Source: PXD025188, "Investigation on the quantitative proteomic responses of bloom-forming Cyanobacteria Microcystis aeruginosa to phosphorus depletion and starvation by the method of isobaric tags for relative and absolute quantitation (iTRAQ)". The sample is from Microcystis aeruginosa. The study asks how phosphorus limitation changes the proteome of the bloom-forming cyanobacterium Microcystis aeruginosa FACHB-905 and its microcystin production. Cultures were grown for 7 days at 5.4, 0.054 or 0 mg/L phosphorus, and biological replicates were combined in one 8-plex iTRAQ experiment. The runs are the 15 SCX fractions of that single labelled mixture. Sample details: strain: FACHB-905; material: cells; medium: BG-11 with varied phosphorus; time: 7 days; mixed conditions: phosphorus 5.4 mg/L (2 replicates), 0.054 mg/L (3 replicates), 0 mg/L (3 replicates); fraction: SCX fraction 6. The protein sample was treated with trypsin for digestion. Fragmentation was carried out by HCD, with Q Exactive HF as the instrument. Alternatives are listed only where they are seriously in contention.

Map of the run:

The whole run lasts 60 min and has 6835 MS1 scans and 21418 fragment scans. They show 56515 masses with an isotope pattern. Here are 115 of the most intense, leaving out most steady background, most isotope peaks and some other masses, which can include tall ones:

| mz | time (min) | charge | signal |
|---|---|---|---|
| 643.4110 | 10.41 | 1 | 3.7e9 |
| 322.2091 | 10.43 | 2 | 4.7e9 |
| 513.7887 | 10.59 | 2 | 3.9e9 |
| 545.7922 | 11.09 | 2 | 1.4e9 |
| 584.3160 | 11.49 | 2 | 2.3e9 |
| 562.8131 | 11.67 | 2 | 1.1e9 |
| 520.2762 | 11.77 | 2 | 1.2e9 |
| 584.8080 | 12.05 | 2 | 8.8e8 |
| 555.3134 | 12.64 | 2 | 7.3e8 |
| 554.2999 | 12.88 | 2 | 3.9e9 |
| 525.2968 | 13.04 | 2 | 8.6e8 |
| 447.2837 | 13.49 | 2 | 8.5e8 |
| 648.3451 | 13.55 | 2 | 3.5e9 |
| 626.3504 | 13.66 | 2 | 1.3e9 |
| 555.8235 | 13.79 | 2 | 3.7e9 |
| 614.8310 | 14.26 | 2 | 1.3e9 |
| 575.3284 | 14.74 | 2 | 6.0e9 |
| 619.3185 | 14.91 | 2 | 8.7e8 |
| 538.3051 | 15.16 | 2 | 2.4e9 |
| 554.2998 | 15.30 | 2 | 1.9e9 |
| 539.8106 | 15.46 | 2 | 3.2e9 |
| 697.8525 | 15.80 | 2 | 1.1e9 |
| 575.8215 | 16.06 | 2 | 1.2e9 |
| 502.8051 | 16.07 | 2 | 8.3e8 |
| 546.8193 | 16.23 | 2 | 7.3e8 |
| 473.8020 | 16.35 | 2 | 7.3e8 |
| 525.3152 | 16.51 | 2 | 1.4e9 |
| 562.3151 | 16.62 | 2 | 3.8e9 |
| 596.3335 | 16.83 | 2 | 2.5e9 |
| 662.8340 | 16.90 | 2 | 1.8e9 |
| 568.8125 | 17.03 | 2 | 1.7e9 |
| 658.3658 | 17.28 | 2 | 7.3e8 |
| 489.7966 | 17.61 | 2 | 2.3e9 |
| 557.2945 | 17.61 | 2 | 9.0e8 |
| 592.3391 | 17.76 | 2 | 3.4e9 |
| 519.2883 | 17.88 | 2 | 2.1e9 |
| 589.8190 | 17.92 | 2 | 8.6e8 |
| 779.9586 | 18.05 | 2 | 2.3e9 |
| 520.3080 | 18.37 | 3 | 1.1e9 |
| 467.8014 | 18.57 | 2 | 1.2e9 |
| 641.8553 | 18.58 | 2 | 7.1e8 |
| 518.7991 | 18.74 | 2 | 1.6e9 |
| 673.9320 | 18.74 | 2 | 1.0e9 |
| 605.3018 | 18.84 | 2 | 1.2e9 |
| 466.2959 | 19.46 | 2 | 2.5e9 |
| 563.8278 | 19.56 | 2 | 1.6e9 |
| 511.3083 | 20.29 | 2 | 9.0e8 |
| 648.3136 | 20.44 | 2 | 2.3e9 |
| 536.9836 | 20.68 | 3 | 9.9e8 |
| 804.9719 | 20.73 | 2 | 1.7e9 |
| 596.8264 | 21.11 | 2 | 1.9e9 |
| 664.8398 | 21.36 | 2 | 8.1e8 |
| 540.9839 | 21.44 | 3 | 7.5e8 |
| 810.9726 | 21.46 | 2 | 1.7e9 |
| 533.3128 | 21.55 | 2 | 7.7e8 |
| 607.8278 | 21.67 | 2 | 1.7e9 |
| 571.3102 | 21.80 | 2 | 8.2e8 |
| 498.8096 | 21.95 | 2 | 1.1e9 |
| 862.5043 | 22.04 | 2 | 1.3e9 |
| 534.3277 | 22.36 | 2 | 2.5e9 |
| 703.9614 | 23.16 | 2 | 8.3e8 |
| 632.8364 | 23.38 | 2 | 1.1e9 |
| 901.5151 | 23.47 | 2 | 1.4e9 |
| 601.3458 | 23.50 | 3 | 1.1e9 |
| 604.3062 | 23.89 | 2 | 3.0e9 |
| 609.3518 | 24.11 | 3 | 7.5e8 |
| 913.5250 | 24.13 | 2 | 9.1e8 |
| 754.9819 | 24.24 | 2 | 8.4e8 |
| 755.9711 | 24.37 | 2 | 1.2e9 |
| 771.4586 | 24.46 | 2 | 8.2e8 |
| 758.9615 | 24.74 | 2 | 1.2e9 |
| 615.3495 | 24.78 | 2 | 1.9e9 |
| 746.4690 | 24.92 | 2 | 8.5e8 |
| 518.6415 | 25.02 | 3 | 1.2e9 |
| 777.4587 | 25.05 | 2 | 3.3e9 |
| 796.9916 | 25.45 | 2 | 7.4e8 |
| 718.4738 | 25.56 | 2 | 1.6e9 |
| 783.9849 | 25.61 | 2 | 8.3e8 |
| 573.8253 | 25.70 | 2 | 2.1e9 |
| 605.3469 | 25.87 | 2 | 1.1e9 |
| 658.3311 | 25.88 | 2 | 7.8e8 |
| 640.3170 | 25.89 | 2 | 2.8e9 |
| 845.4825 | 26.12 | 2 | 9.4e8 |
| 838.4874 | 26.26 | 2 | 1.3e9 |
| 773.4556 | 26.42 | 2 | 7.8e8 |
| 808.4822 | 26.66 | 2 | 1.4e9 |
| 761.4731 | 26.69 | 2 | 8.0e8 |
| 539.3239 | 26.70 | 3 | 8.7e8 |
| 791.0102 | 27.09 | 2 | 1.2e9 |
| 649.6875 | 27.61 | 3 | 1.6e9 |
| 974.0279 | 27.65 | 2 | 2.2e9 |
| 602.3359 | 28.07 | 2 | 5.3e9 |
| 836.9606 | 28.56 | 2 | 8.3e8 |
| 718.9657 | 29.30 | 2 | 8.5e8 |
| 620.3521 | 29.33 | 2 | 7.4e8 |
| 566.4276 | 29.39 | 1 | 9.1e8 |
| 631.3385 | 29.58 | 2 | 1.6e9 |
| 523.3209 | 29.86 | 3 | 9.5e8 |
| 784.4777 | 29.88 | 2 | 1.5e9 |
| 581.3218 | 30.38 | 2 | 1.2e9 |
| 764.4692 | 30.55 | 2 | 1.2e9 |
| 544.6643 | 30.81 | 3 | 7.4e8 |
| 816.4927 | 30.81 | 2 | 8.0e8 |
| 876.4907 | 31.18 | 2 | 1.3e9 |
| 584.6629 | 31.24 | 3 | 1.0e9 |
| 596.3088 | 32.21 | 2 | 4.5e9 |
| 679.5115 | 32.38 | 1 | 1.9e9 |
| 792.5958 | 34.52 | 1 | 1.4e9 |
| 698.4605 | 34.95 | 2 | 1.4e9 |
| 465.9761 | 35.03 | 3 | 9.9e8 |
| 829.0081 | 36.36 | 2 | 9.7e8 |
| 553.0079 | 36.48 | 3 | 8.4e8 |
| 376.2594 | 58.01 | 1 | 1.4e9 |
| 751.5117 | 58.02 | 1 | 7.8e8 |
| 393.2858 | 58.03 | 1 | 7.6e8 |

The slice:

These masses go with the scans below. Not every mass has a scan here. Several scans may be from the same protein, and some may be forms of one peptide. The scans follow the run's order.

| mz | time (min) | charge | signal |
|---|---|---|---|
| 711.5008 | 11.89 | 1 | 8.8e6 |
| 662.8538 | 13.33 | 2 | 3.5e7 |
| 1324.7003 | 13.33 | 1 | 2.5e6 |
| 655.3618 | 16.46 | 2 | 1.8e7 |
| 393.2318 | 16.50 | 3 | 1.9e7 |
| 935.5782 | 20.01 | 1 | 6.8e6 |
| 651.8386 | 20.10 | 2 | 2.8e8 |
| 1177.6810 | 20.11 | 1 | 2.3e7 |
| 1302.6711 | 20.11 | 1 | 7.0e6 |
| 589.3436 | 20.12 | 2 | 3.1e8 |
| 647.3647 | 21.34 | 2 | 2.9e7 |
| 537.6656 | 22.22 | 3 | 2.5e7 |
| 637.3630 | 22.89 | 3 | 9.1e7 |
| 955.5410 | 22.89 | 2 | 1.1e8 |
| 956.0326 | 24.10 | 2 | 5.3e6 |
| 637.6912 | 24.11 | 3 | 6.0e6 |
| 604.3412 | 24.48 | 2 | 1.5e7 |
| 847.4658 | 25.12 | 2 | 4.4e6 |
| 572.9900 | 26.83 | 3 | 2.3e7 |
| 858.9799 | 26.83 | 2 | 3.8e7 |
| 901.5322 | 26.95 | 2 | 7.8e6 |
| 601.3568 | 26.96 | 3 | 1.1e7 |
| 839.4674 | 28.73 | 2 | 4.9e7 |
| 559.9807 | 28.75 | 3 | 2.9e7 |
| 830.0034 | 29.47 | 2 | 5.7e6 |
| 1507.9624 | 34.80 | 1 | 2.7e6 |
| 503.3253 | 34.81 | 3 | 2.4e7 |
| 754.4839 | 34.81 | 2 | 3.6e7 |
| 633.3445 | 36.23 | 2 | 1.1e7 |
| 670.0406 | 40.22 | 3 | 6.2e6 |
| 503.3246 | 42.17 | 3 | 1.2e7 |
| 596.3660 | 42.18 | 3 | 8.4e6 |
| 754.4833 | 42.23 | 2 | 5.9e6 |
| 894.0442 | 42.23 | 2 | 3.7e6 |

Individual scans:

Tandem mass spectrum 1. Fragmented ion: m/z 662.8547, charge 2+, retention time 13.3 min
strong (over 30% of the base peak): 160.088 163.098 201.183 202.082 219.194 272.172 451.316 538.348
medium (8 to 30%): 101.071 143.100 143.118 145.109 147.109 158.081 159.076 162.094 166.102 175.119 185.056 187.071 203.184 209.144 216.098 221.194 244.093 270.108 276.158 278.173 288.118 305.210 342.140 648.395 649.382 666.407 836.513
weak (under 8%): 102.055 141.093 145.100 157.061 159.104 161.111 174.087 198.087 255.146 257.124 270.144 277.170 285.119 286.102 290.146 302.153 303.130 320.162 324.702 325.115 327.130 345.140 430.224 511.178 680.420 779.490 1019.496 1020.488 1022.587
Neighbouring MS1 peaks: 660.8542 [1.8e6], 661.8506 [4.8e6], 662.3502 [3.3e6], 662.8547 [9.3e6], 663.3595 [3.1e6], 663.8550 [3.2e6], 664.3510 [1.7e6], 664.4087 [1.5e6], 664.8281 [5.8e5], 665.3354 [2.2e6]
What each peak is: y1+ +K(itraq8) 451.316; y2+ +S 538.348; y3+ +Q 666.407; y4+ +I 779.490; y5+ +G 836.513; b2+ +SN 202.082; b3+ +T 303.130; y3-H2O+ 648.395; y3-NH3+ 649.382; b2-NH3+ 185.056; b3-H2O+ 285.119; b3-NH3+ 286.102; b4-H2O+ 342.140; a2+ 174.087; internal-GEG 244.093; internal-TGE-H2O 270.108; internal-TGE 288.118; internal-TGEG 345.140; imm. Q 101.071; imm. E 102.055; cleaved tag 305.210
Possible identities:
1. SNTGEGIQSK(itraq8) - almost certain
From: Periplasmic binding protein (MAE_32490, B0JLP7)

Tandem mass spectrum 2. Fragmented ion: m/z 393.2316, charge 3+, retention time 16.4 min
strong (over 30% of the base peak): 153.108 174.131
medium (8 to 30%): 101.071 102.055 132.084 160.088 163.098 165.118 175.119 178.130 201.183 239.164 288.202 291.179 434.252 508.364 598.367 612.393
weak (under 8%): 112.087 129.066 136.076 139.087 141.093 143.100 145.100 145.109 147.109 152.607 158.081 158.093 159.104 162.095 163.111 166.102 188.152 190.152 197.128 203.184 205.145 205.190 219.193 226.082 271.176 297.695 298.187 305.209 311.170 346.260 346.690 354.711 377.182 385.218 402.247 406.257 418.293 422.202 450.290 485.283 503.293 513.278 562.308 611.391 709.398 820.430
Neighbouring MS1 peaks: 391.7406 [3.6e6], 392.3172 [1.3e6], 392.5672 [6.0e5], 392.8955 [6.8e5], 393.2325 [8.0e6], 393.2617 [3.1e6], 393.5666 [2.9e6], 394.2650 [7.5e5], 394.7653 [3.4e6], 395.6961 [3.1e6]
What each peak is: y1+ +R 175.119; y2+ +L 288.202; y3+ +N 402.247; y4+ +T 503.293; b1+ +(itraq8)-E 434.252; b2+ +Q 562.308; y1-NH3+ 158.093; y2-NH3+ 271.176; y3-NH3+ 385.218; y4-H2O+ 485.283; y5-H2O+ 598.367; a1+ 406.257; imm. Q 101.071; imm. E 102.055; imm. R-NH3 112.087
Possible identities:
1. (itraq8)-EQLTNLR - almost certain
From: Uncharacterized protein (MAE_11220, B0JSQ0)

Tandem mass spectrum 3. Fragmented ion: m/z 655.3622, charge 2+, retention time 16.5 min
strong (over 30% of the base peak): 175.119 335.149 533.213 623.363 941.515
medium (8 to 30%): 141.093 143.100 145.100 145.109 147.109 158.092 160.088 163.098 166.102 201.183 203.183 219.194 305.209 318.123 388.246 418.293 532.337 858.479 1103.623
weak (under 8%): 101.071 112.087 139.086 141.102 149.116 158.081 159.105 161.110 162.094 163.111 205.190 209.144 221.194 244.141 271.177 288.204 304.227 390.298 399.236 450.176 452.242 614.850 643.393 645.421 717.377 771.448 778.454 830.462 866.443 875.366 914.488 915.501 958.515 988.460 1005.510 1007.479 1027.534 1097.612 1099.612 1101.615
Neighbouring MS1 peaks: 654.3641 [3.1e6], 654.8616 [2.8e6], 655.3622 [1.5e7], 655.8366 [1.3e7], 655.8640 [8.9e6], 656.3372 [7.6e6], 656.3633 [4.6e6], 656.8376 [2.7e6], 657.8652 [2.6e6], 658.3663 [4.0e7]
What each peak is: y1+ +R 175.119; y2+ +L 288.204; y5+ +NLQ 643.393; y6+ +Q 771.448; y7+ +S 858.479; y1-NH3+ 158.092; y2-NH3+ 271.177; y3-NH3+ 399.236; b5-CH4SO+ 830.462; prec-CH4SO++ 623.363; imm. Q 101.071; imm. R-NH3 112.087
Possible identities:
1. (itraq8)-M(ox)SQNLQLR - highly likely
From: Aspartate--tRNA(Asp/Asn) ligase (aspS, B0JNW9)

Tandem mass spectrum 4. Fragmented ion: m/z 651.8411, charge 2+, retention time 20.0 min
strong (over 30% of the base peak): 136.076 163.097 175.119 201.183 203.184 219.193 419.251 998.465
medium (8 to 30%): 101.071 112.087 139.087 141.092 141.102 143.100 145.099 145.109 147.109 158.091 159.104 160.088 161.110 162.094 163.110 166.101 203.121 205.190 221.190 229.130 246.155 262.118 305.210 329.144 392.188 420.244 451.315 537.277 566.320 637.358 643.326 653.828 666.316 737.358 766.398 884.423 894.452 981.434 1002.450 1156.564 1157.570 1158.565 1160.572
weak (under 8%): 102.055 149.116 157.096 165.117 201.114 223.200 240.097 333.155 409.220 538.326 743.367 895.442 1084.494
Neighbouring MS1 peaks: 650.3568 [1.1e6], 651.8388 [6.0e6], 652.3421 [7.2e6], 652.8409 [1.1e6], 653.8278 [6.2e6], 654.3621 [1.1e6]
What each peak is: y1+ +R 175.119; y2+ +A 246.155; y3+ +Y 409.220; y4+ +Q 537.277; y5+ +E 666.316; y6+ +A 737.358; y7+ +F 884.423; b1+ +(itraq8)-N 419.251; b2+ +F 566.320; b3+ +A 637.358; b4+ +E 766.398; b5+ +Q 894.452; y1-NH3+ 158.091; y2-NH3+ 229.130; y3-NH3+ 392.188; a2+ 538.326; prec-NH3++ 643.326; internal-AEQ 329.144; imm. Q 101.071; imm. E 102.055; imm. R-NH3 112.087; imm. Y 136.076; cleaved tag 305.210
Possible identities:
1. (itraq8)-NFAEQYAR - almost certain
From: Ferredoxin-thioredoxin reductase, catalytic chain (ftrC, B0JX64)

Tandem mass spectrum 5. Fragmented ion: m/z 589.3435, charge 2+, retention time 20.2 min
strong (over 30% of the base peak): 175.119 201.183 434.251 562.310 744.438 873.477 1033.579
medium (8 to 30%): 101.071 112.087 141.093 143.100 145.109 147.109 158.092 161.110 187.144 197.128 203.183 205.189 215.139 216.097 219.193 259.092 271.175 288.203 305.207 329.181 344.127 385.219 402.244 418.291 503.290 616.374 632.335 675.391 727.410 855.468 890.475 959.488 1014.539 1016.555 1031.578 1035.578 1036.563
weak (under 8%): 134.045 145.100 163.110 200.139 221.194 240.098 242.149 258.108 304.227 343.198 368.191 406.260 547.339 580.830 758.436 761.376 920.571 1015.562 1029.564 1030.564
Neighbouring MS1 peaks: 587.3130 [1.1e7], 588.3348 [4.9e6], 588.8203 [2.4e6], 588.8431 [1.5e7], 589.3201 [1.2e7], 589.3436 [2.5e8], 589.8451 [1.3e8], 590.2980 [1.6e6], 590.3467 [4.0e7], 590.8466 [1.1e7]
The same neutral mass as scan 2, at another charge, but 4 min later. The peaks in common include scan 2's b1+, b2+, y1+, y2+, y3+ and y4+.
What each peak is: y1+ +R 175.119; y2+ +L 288.203; y3+ +N 402.244; y4+ +T 503.290; y5+ +L 616.374; y6+ +Q 744.438; b1+ +(itraq8)-E 434.251; b2+ +Q 562.310; b3+ +L 675.391; b5+ +TN 890.475; y1-NH3+ 158.092; y2-NH3+ 271.175; y3-NH3+ 385.219; y6-NH3+ 727.410; b4-H2O+ 758.436; b5-NH3+ 873.477; a1+ 406.260; prec-NH3++ 580.830; internal-LT-CO 187.144; internal-LT-H2O 197.128; internal-LT 215.139; internal-TN 216.097; internal-QL 242.149; internal-LTN 329.181; internal-QLT 343.198; imm. Q 101.071; imm. R-NH3 112.087
Possible identities:
1. (itraq8)-EQLTNLR - almost certain
From: Uncharacterized protein (MAE_11220, B0JSQ0)

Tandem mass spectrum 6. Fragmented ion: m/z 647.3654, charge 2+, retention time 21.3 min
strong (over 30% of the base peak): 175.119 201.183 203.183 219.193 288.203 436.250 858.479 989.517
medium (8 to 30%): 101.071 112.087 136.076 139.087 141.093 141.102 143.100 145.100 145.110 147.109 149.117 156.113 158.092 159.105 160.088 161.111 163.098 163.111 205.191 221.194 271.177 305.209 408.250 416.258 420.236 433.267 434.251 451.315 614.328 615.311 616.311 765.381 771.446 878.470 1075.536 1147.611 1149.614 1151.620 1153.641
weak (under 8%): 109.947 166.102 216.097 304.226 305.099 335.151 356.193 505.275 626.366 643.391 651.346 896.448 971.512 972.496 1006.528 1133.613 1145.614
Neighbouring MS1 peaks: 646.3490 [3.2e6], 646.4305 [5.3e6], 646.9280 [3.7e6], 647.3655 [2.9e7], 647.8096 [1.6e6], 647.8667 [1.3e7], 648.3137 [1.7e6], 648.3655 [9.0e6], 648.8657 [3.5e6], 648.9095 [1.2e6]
Against scan 3, the neutral mass is about 15.99 Da lighter. Shared peaks include scan 3's y1+, y2+, y5+, y6+ and y7+.
What each peak is: y1+ +R 175.119; y2+ +L 288.203; y3+ +Q 416.258; y5+ +NL 643.391; y6+ +Q 771.446; y7+ +S 858.479; b1+ +(itraq8)-M 436.250; b3+ +SQ 651.346; b4+ +N 765.381; b5+ +L 878.470; b6+ +Q 1006.528; y1-NH3+ 158.092; y2-NH3+ 271.177; y5-NH3+ 626.366; b2-H2O+ 505.275; internal-SQ 216.097; internal-QNL 356.193; imm. Q 101.071; imm. R-NH3 112.087
Possible identities:
1. (itraq8)-MSQNLQLR - almost certain
From: Aspartate--tRNA(Asp/Asn) ligase (aspS, B0JNW9)

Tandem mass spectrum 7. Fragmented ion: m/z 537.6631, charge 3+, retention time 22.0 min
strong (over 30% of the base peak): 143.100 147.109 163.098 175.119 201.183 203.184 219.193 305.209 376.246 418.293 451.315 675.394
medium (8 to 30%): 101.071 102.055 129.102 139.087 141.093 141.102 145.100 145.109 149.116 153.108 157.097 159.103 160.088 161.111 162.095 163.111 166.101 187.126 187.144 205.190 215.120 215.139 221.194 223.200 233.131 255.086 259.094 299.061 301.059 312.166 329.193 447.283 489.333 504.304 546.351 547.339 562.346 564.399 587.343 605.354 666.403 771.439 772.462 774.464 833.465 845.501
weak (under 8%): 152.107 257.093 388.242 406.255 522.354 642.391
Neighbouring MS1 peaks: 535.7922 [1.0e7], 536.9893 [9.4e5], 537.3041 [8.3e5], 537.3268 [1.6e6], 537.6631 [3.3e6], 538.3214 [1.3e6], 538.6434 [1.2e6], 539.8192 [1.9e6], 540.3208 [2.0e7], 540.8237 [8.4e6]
What each peak is: y1+ +K(itraq8) 451.315; y3+ +SQ 666.403; b1+ +(itraq8)-A 376.246; b2+ +A 447.283; b3+ +V 546.351; b4+ +E 675.394; b5+ +V 774.464; b6+ +A 845.501; y2-NH3+ 562.346; imm. Q 101.071; imm. E 102.055; cleaved tag 305.209
Possible identities:
1. (itraq8)-AAVEVAVSQK(itraq8) via the M+1 peak - almost certain
From: mannose-1-phosphate guanylyltransferase (rfbM, B0JXB9)

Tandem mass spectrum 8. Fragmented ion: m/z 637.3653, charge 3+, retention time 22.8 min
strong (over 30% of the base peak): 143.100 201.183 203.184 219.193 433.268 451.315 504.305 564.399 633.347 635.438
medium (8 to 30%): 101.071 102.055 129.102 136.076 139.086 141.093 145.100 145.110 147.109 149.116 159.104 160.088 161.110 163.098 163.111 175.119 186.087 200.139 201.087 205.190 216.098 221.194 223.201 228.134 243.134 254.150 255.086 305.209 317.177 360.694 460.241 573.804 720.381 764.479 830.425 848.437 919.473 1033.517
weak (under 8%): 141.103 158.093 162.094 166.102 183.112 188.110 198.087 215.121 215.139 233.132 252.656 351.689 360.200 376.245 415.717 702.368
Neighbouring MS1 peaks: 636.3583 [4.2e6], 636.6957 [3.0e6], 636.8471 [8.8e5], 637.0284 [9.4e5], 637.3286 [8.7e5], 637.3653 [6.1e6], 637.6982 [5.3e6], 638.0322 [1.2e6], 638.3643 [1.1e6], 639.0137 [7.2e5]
What each peak is: y1+ +K(itraq8) 451.315; y2+ +L 564.399; y3+ +A 635.438; y4+ +E 764.479; b1+ +(itraq8)-Q 433.268; b2+ +A 504.305; b3+ +E 633.347; b4+ +S 720.381; b5+ +Q 848.437; b6+ +A 919.473; b7+ +N 1033.517; b4-H2O+ 702.368; b5-H2O+ 830.425; imm. Q 101.071; imm. E 102.055; cleaved tag 305.209
Possible identities:
1. (itraq8)-QAESQANLEALK(itraq8) - almost certain
From: Uncharacterized protein (MAE_11220, B0JSQ0)

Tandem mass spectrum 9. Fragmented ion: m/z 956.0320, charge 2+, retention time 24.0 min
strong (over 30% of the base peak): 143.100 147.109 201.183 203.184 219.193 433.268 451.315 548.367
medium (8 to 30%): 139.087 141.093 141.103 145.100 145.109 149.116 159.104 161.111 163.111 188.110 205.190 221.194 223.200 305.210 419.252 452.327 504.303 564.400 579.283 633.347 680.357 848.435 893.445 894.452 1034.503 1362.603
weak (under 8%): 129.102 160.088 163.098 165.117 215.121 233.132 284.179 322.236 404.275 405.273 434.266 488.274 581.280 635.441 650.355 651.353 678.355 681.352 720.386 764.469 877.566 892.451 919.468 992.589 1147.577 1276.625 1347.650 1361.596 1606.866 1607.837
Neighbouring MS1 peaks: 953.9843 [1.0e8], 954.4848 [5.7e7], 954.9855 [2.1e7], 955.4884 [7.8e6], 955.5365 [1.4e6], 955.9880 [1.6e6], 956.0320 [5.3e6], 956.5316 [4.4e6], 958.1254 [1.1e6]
Relative to scan 8, the neutral mass is about 0.98 Da heavier. Shared peaks include that scan's b3+, b4+, b5+, b6+, y1+, y2+, y3+ and y4+. Moved by the same mass: scan 8's b7+ to 1034.503.
What each peak is: y1+ +K(itraq8) 451.315; y2+ +L 564.400; y3+ +A 635.441; y4+ +E 764.469; y5+ +L 877.566; y6+ +N(deam) 992.589; b1+ +(itraq8)-Q 433.268; b2+ +A 504.303; b3+ +E 633.347; b4+ +S 720.386; b5+ +Q 848.435; b6+ +A 919.468; b7+ +N(deam) 1034.503; b8+ +L 1147.577; b9+ +E 1276.625; b10+ +A 1347.650; y6-NH3++ 488.274; a1+ 405.273; cleaved tag 305.210
Possible identities:
1. (itraq8)-QAESQAN(deam)LEALK(itraq8) - almost certain
From: Uncharacterized protein (MAE_11220, B0JSQ0)

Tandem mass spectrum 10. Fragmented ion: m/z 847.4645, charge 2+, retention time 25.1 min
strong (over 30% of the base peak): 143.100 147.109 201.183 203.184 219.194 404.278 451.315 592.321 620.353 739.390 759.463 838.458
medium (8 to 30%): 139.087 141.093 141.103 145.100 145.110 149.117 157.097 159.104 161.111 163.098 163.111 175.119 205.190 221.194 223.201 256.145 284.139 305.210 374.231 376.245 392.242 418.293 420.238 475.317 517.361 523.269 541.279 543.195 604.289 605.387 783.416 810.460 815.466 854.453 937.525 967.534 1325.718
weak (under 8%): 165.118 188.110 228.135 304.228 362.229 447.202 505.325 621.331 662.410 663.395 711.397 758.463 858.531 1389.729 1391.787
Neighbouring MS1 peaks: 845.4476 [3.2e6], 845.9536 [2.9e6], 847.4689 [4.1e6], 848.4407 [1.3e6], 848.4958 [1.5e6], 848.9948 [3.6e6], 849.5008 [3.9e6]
What each peak is: y1+ +K(itraq8) 451.315; b1+ +(itraq8)-S 392.242; b2+ +I 505.325; b3+ +D 620.353; b4+ +Y 783.416; b5+ +A 854.453; b6+ +L 967.534; y3-CH4SO+ 663.395; prec-CH4SO++ 815.466; prec-H2O++ 838.458; cleaved tag 305.210
Possible identities:
1. (itraq8)-SIDYALM(ox)EK(itraq8) - highly likely
From: mannose-1-phosphate guanylyltransferase (rfbM, B0JXB9)

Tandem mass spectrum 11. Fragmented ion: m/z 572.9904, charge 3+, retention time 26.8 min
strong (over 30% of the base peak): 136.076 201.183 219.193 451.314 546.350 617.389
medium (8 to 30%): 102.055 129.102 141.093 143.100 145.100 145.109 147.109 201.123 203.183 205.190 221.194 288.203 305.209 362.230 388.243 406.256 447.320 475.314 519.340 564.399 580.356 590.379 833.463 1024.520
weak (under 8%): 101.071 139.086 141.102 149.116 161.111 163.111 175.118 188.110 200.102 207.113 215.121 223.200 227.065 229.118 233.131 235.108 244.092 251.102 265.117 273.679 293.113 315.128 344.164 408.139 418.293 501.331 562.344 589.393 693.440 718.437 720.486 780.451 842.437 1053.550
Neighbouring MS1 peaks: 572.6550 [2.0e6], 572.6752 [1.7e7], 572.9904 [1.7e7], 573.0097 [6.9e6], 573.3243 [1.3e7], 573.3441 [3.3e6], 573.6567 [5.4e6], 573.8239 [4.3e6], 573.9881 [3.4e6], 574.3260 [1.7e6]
What each peak is: y1+ +K(itraq8) 451.314; y2+ +E 580.356; y3+ +L 693.440; b1+ +(itraq8)-G 362.230; b2+ +I 475.314; b3+ +A 546.350; b4+ +A 617.389; b5+ +Y 780.451; b7+ +ED 1024.520; y2-H2O+ 562.344; a2+ 447.320; a4+ 589.393; internal-DL-CO 201.123; internal-AY-CO 207.113; internal-DL 229.118; internal-AY 235.108; internal-YE-CO 265.117; internal-YE 293.113; internal-YED 408.139; imm. E 102.055; imm. Y 136.076; cleaved tag 305.209
Possible identities:
1. (itraq8)-GIAAYEDLEK(itraq8) - almost certain
From: mannose-1-phosphate guanylyltransferase (rfbM, B0JXB9)

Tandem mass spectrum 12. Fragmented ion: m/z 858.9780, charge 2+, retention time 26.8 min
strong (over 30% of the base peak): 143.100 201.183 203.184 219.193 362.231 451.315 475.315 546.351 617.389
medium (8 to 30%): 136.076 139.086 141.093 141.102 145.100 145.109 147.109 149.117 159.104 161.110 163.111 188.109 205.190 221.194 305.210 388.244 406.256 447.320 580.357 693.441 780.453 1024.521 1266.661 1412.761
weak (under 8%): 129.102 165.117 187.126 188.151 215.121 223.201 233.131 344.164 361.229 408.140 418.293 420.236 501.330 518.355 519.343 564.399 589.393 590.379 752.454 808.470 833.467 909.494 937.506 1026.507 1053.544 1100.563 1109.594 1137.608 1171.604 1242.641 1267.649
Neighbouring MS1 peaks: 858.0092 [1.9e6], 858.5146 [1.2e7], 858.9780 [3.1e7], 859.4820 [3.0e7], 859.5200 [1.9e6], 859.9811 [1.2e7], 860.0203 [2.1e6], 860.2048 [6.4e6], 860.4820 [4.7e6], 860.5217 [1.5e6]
Same neutral mass as scan 11, in a different charge state and at about the same time. The peaks in common include scan 11's b2+, b3+, b4+, b5+, b7+, y1+, y2+ and y3+.
What each peak is: y1+ +K(itraq8) 451.315; y2+ +E 580.357; y3+ +L 693.441; y4+ +D 808.470; y5+ +E 937.506; y6+ +Y 1100.563; y7+ +A 1171.604; y8+ +A 1242.641; b1+ +(itraq8)-G 362.231; b2+ +I 475.315; b3+ +A 546.351; b4+ +A 617.389; b5+ +Y 780.453; b6+ +E 909.494; b7+ +D 1024.521; b8+ +L 1137.608; b9+ +E 1266.661; a2+ 447.320; a3+ 518.355; a4+ 589.393; a5+ 752.454; internal-YED 408.140; imm. Y 136.076; cleaved tag 305.210
Possible identities:
1. (itraq8)-GIAAYEDLEK(itraq8) - almost certain
From: mannose-1-phosphate guanylyltransferase (rfbM, B0JXB9)

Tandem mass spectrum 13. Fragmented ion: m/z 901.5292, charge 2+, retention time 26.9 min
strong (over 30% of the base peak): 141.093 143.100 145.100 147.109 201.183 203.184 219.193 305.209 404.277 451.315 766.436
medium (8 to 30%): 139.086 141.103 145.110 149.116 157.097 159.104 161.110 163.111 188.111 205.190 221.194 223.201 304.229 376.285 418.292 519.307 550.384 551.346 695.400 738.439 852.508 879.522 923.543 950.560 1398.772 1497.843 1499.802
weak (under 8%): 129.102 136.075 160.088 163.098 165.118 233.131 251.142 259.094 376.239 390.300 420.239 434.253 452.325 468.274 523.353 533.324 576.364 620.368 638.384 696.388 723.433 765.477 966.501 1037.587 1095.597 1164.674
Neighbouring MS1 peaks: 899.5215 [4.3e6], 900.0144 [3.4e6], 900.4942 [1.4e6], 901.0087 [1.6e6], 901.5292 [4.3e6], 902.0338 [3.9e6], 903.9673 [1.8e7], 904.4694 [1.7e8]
What each peak is: y1+ +K(itraq8) 451.315; y2+ +V 550.384; y5+ +GGT 765.477; y6+ +S 852.508; y7+ +A 923.543; y10+ +GAI 1164.674; y12+ +FS 1398.772; b1+ +(itraq8)-V 404.277; b2+ +F 551.346; b3+ +S 638.384; b4+ +G 695.400; b5+ +A 766.436; b6+ +I 879.522; b7+ +A 950.560; b8+ +S 1037.587; b3-H2O+ 620.368; a1+ 376.285; a2+ 523.353; a5+ 738.439; cleaved tag 305.209
Possible identities:
1. (itraq8)-VFSGAIASGGTVK(itraq8) - almost certain
From: Aspartate--tRNA(Asp/Asn) ligase (aspS, B0JNW9)

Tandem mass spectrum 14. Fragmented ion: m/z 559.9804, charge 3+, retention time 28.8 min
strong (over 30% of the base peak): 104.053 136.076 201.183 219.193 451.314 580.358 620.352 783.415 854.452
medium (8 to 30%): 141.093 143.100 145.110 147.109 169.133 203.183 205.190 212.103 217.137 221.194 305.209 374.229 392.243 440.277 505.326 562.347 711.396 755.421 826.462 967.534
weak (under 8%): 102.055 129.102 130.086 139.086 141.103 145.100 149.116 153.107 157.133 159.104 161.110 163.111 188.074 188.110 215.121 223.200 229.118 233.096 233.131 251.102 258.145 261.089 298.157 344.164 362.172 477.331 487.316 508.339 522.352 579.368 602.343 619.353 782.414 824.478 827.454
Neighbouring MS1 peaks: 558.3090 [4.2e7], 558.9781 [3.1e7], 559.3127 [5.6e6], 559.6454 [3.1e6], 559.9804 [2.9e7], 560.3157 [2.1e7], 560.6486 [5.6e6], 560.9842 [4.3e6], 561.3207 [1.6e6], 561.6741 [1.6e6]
Against scan 10, this peptide measures about 16.00 Da lighter. The peaks in common include scan 10's b1+, b2+, b3+, b4+, b5+, b6+ and y1+.
What each peak is: y1+ +K(itraq8) 451.314; y2+ +E 580.358; y3+ +M 711.396; y4+ +L 824.478; b1+ +(itraq8)-S 392.243; b2+ +I 505.326; b3+ +D 620.352; b4+ +Y 783.415; b5+ +A 854.452; b6+ +L 967.534; y2-H2O+ 562.347; b2-H2O+ 487.316; b3-H2O+ 602.343; a2+ 477.331; a4+ 755.421; a5+ 826.462; internal-ID 229.118; internal-ME-CO 233.096; internal-ME 261.089; imm. E 102.055; imm. M 104.053; imm. Y 136.076; cleaved tag 305.209
Possible identities:
1. (itraq8)-SIDYALMEK(itraq8) - almost certain
From: mannose-1-phosphate guanylyltransferase (rfbM, B0JXB9)

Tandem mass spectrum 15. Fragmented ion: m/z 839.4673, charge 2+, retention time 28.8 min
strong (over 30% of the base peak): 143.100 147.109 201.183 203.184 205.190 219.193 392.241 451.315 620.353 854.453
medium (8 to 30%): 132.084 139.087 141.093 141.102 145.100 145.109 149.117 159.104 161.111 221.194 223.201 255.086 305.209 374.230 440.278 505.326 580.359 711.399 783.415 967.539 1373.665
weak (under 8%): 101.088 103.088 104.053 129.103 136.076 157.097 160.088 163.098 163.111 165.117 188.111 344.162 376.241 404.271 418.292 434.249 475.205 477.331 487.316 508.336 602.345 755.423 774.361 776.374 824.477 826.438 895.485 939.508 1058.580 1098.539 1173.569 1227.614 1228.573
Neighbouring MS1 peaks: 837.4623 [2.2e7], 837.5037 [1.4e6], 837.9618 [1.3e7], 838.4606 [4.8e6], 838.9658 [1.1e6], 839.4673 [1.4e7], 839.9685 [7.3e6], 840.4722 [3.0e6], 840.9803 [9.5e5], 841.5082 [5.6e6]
The same neutral mass as scan 14, at another charge and at about the same time. The peaks in common include scan 14's b3+, b4+, b5+, b6+, y1+, y2+, y3+ and y4+.
What each peak is: y1+ +K(itraq8) 451.315; y2+ +E 580.359; y3+ +M 711.399; y4+ +L 824.477; y6+ +YA 1058.580; b1+ +(itraq8)-S 392.241; b2+ +I 505.326; b3+ +D 620.353; b4+ +Y 783.415; b5+ +A 854.453; b6+ +L 967.539; b8+ +ME 1227.614; b2-H2O+ 487.316; b3-H2O+ 602.345; a2+ 477.331; a4+ 755.423; imm. M 104.053; imm. Y 136.076; cleaved tag 305.209
Possible identities:
1. (itraq8)-SIDYALMEK(itraq8) - almost certain
From: mannose-1-phosphate guanylyltransferase (rfbM, B0JXB9)

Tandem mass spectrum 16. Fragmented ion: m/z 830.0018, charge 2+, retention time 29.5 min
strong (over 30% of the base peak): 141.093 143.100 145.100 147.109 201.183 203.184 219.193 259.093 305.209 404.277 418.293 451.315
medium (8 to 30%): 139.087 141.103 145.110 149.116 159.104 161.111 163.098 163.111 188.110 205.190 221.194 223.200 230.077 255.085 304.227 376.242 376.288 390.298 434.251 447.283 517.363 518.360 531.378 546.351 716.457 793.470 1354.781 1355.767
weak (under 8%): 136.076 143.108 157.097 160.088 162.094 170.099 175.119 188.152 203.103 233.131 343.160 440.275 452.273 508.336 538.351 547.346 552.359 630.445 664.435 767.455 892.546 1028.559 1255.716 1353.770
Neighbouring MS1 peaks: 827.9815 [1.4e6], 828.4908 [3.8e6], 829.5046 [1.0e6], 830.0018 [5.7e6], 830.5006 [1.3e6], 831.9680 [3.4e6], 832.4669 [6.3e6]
What each peak is: y1+ +K(itraq8) 451.315; y2+ +G 508.336; y8+ 1028.559; b1+ +(itraq8)-I 418.293; b2+ +I 531.378; b3+ +V 630.445; a1+ 390.298; cleaved tag 305.209
Possible identities:
1. (itraq8)-IIVFGTGSAGK(itraq8) via the M+1 peak - about even
From: GTP-binding protein (MAE_05580, B0JP69), if the peptide is right

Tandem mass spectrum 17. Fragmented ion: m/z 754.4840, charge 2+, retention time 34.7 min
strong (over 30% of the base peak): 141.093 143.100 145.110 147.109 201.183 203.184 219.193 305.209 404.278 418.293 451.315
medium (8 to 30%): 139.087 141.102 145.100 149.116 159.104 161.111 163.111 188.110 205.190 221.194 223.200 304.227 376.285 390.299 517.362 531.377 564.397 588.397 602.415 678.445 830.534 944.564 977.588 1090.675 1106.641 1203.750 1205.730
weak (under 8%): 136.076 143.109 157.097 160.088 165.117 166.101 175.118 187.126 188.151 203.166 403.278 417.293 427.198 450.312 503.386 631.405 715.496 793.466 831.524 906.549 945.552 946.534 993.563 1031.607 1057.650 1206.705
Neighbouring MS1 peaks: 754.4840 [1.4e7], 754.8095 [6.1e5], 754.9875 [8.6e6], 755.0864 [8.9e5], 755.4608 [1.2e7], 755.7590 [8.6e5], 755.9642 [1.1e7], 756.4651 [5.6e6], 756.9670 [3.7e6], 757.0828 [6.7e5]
What each peak is: y1+ +K(itraq8) 451.315; y2+ +L 564.397; y3+ +N 678.445; y4+ +D 793.466; y5+ +L 906.549; y6+ +A 977.588; y7+ +I 1090.675; b1+ +(itraq8)-I 418.293; b2+ +I 531.377; b3+ +A 602.415; b4+ +L 715.496; b6+ +DN 944.564; b7+ +L 1057.650; a1+ 390.299; a2+ 503.386; cleaved tag 305.209
Possible identities:
1. (itraq8)-IIALDNLK(itraq8) - almost certain
From: NAD-dependent epimerase/dehydratase (MAE_46390, B0JUL3)

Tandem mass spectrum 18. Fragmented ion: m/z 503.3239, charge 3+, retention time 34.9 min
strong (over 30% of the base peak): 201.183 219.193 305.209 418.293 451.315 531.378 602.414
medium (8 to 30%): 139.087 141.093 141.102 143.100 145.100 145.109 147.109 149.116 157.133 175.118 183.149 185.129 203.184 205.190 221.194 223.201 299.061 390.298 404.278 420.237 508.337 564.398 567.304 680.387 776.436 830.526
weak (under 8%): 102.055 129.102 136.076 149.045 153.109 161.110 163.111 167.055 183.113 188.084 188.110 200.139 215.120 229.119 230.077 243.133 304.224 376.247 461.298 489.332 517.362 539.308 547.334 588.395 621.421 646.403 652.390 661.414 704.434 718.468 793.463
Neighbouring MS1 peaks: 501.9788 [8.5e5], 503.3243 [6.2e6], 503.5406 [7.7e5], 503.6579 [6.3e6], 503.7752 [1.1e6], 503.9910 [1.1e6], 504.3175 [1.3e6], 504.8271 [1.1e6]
The same neutral mass as scan 17, in a different charge state and at about the same time. The peaks in common include scan 17's b1+, b2+, b3+, y1+, y2+ and y4+.
What each peak is: y1+ +K(itraq8) 451.315; y2+ +L 564.398; y4+ +DN 793.463; b1+ +(itraq8)-I 418.293; b2+ +I 531.378; b3+ +A 602.414; b5+ +LD 830.526; y3-NH3+ 661.414; y4-NH3+ 776.436; a1+ 390.298; cleaved tag 305.209
Possible identities:
1. (itraq8)-IIALDNLK(itraq8) - almost certain
From: NAD-dependent epimerase/dehydratase (MAE_46390, B0JUL3)

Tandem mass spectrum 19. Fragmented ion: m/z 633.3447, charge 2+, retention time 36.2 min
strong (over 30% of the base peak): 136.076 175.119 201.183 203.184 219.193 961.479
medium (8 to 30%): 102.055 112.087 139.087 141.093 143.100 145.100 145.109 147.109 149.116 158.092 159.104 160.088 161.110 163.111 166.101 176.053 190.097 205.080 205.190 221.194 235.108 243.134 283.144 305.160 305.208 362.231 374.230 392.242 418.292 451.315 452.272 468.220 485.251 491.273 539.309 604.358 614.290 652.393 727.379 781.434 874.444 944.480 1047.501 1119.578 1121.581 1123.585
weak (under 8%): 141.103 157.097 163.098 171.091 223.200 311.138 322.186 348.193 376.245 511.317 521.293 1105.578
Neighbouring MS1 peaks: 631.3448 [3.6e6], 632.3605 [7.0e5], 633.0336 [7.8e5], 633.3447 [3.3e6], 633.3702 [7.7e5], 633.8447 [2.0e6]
What each peak is: y1+ +R 175.119; y2+ +F 322.186; y3+ +Y 485.251; y4+ +E 614.290; y5+ +I 727.379; y6+ +F 874.444; b1+ +(itraq8)-S 392.242; b2+ +F 539.309; b3+ +I 652.393; b4+ +E 781.434; y1-NH3+ 158.092; y2-NH3+ 305.160; y3-NH3+ 468.220; b2-H2O+ 521.293; a2+ 511.317; imm. E 102.055; imm. R-NH3 112.087; imm. Y 136.076
Possible identities:
1. (itraq8)-SFIEYFR - almost certain
From: GTP-binding protein (MAE_05580, B0JP69)

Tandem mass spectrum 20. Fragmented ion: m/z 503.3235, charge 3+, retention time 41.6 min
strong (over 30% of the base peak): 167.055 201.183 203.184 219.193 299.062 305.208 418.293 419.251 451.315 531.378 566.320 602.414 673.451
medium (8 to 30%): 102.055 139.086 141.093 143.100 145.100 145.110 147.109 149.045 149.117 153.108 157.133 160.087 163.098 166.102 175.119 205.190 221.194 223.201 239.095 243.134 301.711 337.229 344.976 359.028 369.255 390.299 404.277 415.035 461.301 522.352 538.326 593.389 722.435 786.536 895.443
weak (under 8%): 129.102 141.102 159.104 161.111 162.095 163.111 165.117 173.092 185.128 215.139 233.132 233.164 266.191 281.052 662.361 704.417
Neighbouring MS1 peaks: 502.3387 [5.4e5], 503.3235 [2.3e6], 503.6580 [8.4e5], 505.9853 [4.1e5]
What each peak is: y1+ +K(itraq8) 451.315; y2+ +A 522.352; y3+ +A 593.389; y4+ +E 722.435; b1+ +(itraq8)-L 418.293; b2+ +L 531.378; b3+ +A 602.414; b4+ +A 673.451; b5+ +I 786.536; y4-H2O+ 704.417; a1+ 390.299; imm. E 102.055; cleaved tag 305.208
Possible identities:
1. (itraq8)-LLAAIEAAK(itraq8) - almost certain
From: Two-component response regulator (MAE_19750, B0JXH0)

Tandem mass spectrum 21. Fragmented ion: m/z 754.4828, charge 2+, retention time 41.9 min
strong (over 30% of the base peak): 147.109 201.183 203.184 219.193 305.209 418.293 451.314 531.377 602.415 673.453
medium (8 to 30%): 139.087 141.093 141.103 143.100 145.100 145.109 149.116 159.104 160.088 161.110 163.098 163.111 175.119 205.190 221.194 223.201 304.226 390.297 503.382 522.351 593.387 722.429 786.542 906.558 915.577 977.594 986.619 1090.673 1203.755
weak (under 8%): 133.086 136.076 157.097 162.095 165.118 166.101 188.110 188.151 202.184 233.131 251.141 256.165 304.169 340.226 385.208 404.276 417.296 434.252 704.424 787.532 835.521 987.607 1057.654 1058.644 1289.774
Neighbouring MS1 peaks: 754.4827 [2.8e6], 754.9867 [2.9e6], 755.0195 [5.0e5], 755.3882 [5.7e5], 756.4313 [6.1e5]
The same neutral mass as scan 20, in a different charge state and at about the same time. Recurring here: scan 20's b2+, b3+, b4+, b5+, y1+, y2+, y3+ and y4+.
What each peak is: y1+ +K(itraq8) 451.314; y2+ +A 522.351; y3+ +A 593.387; y4+ +E 722.429; y5+ +I 835.521; y6+ +A 906.558; y7+ +A 977.594; y8+ +L 1090.673; b1+ +(itraq8)-L 418.293; b2+ +L 531.377; b3+ +A 602.415; b4+ +A 673.453; b5+ +I 786.542; b6+ +E 915.577; b7+ +A 986.619; b8+ +A 1057.654; y4-H2O+ 704.424; a1+ 390.297; a2+ 503.382; internal-LAA 256.165; internal-AAIE 385.208; cleaved tag 305.209
Possible identities:
1. (itraq8)-LLAAIEAAK(itraq8) - almost certain
From: Two-component response regulator (MAE_19750, B0JXH0)

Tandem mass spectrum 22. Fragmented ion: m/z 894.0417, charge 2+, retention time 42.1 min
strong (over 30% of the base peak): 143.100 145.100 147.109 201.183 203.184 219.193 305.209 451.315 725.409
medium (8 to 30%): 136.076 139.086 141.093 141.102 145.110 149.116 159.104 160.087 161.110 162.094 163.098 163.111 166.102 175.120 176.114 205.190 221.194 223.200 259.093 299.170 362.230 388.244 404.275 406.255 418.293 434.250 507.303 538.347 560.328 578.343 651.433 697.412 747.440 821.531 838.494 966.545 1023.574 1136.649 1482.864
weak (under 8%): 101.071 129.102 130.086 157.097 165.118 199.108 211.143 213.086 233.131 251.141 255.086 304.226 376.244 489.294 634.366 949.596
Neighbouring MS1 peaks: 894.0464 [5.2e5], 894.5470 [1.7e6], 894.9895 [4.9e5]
What each peak is: y1+ +K(itraq8) 451.315; y2+ +S 538.347; y3+ +L 651.433; y5+ +GI 821.531; y6+ +Q 949.596; b1+ +(itraq8)-T 406.255; b2+ +T 507.303; b3+ +A 578.343; b4+ +F 725.409; b5+ +L 838.494; b6+ +Q 966.545; b7+ +G 1023.574; b8+ +I 1136.649; b2-H2O+ 489.294; b3-H2O+ 560.328; a4+ 697.412; internal-LQG 299.170; imm. Q 101.071; cleaved tag 305.209
Possible identities:
1. (itraq8)-TTAFLQGILSK(itraq8) - almost certain
From: Putative N-acetylmannosamine-6-phosphate 2-epimerase (nanE, B0JUS7)

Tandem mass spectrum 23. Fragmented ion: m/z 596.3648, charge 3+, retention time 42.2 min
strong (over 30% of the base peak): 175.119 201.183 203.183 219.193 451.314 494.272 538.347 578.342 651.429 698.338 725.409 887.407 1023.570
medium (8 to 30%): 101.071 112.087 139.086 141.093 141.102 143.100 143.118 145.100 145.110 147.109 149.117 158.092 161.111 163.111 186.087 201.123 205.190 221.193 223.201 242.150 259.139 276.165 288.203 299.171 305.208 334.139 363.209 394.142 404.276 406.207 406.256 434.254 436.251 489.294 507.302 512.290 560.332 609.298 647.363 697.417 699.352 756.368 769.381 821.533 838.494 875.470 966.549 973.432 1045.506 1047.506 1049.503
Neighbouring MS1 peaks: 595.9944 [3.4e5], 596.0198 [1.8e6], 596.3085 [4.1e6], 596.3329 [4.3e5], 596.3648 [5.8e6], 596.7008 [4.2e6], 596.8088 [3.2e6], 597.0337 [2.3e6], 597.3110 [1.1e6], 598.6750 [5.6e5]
Same neutral mass as scan 22, at another charge and at about the same time. The peaks in common include scan 22's b4+, b5+, b6+, b7+, y1+, y2+, y3+ and y5+.
What each peak is: y1+ +K(itraq8) 451.314; y2+ +S 538.347; y3+ +L 651.429; y5+ +GI 821.533; b1+ +(itraq8)-T 406.256; b2+ +T 507.302; b3+ +A 578.342; b4+ +F 725.409; b5+ +L 838.494; b6+ +Q 966.549; b7+ +G 1023.570; b2-H2O+ 489.294; b3-H2O+ 560.332; a4+ 697.417; internal-LQG 299.171; imm. Q 101.071; cleaved tag 305.208
Possible identities:
1. (itraq8)-TTAFLQGILSK(itraq8) - almost certain
From: Putative N-acetylmannosamine-6-phosphate 2-epimerase (nanE, B0JUS7)

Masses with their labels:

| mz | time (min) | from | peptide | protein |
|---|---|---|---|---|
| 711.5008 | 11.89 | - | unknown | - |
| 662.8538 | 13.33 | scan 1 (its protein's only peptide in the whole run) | SNTGEGIQSK(itraq8) | Periplasmic binding protein (B0JLP7) (rests on one peptide) |
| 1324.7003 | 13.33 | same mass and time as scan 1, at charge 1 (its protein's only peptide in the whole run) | SNTGEGIQSK(itraq8) | Periplasmic binding protein (B0JLP7) (rests on one peptide) |
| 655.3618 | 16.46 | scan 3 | (itraq8)-M(ox)SQNLQLR | aspS |
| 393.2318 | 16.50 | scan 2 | (itraq8)-EQLTNLR | Uncharacterized protein (B0JSQ0) |
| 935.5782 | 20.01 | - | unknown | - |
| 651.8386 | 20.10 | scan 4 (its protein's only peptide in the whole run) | (itraq8)-NFAEQYAR | ftrC (rests on one peptide) |
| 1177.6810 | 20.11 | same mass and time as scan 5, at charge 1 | (itraq8)-EQLTNLR | Uncharacterized protein (B0JSQ0) |
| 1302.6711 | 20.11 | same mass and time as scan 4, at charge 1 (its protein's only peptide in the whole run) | (itraq8)-NFAEQYAR | ftrC (rests on one peptide) |
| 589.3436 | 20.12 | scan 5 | (itraq8)-EQLTNLR | Uncharacterized protein (B0JSQ0) |
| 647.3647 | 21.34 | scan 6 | (itraq8)-MSQNLQLR | aspS |
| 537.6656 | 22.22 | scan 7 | (itraq8)-AAVEVAVSQK(itraq8) via the M+1 peak | rfbM |
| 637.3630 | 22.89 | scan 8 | (itraq8)-QAESQANLEALK(itraq8) | Uncharacterized protein (B0JSQ0) |
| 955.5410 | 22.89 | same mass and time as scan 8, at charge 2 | (itraq8)-QAESQANLEALK(itraq8) | Uncharacterized protein (B0JSQ0) |
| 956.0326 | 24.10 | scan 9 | (itraq8)-QAESQAN(deam)LEALK(itraq8) | Uncharacterized protein (B0JSQ0) |
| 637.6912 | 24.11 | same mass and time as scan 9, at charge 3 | (itraq8)-QAESQAN(deam)LEALK(itraq8) | Uncharacterized protein (B0JSQ0) |
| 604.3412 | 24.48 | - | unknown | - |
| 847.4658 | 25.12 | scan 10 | (itraq8)-SIDYALM(ox)EK(itraq8) | rfbM |
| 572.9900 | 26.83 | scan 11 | (itraq8)-GIAAYEDLEK(itraq8) | rfbM |
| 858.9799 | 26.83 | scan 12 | (itraq8)-GIAAYEDLEK(itraq8) | rfbM |
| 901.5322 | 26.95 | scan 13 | (itraq8)-VFSGAIASGGTVK(itraq8) | aspS |
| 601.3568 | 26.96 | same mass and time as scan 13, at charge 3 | (itraq8)-VFSGAIASGGTVK(itraq8) | aspS |
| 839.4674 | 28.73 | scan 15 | (itraq8)-SIDYALMEK(itraq8) | rfbM |
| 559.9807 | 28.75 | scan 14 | (itraq8)-SIDYALMEK(itraq8) | rfbM |
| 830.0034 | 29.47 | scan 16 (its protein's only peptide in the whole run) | (itraq8)-IIVFGTGSAGK(itraq8) via the M+1 peak (only a guess) | GTP-binding protein (B0JP69), if the peptide is right (rests on one peptide) |
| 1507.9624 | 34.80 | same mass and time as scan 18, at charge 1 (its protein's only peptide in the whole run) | (itraq8)-IIALDNLK(itraq8) | NAD-dependent epimerase/dehydratase (B0JUL3) (rests on one peptide) |
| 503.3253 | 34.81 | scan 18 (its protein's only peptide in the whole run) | (itraq8)-IIALDNLK(itraq8) | NAD-dependent epimerase/dehydratase (B0JUL3) (rests on one peptide) |
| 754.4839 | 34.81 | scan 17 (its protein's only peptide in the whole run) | (itraq8)-IIALDNLK(itraq8) | NAD-dependent epimerase/dehydratase (B0JUL3) (rests on one peptide) |
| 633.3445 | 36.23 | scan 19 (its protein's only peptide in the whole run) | (itraq8)-SFIEYFR | GTP-binding protein (B0JP69) (rests on one peptide) |
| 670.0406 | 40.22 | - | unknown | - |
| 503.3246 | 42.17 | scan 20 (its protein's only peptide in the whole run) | (itraq8)-LLAAIEAAK(itraq8) | Two-component response regulator (B0JXH0) (rests on one peptide) |
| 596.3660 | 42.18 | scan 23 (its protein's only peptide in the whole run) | (itraq8)-TTAFLQGILSK(itraq8) | nanE (rests on one peptide) |
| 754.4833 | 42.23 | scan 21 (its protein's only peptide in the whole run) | (itraq8)-LLAAIEAAK(itraq8) | Two-component response regulator (B0JXH0) (rests on one peptide) |
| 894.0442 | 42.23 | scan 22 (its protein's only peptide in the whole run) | (itraq8)-TTAFLQGILSK(itraq8) | nanE (rests on one peptide) |

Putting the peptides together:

- Scans 2, 5, 8 and 9: 2 peptides of Uncharacterized protein (MAE_11220, B0JSQ0). These scans cover residues 181-187 and 217-228 of its 263 residues.
- Scans 3, 6 and 13: 2 peptides of Aspartate--tRNA(Asp/Asn) ligase (aspS, B0JNW9). These scans cover residues 140-147 and 314-326 of its 595 residues.
- Scans 7, 10, 11, 12, 14 and 15: 3 peptides of mannose-1-phosphate guanylyltransferase (rfbM, B0JXB9). These scans cover residues 133-142, 232-241 and 243-251 of its 353 residues.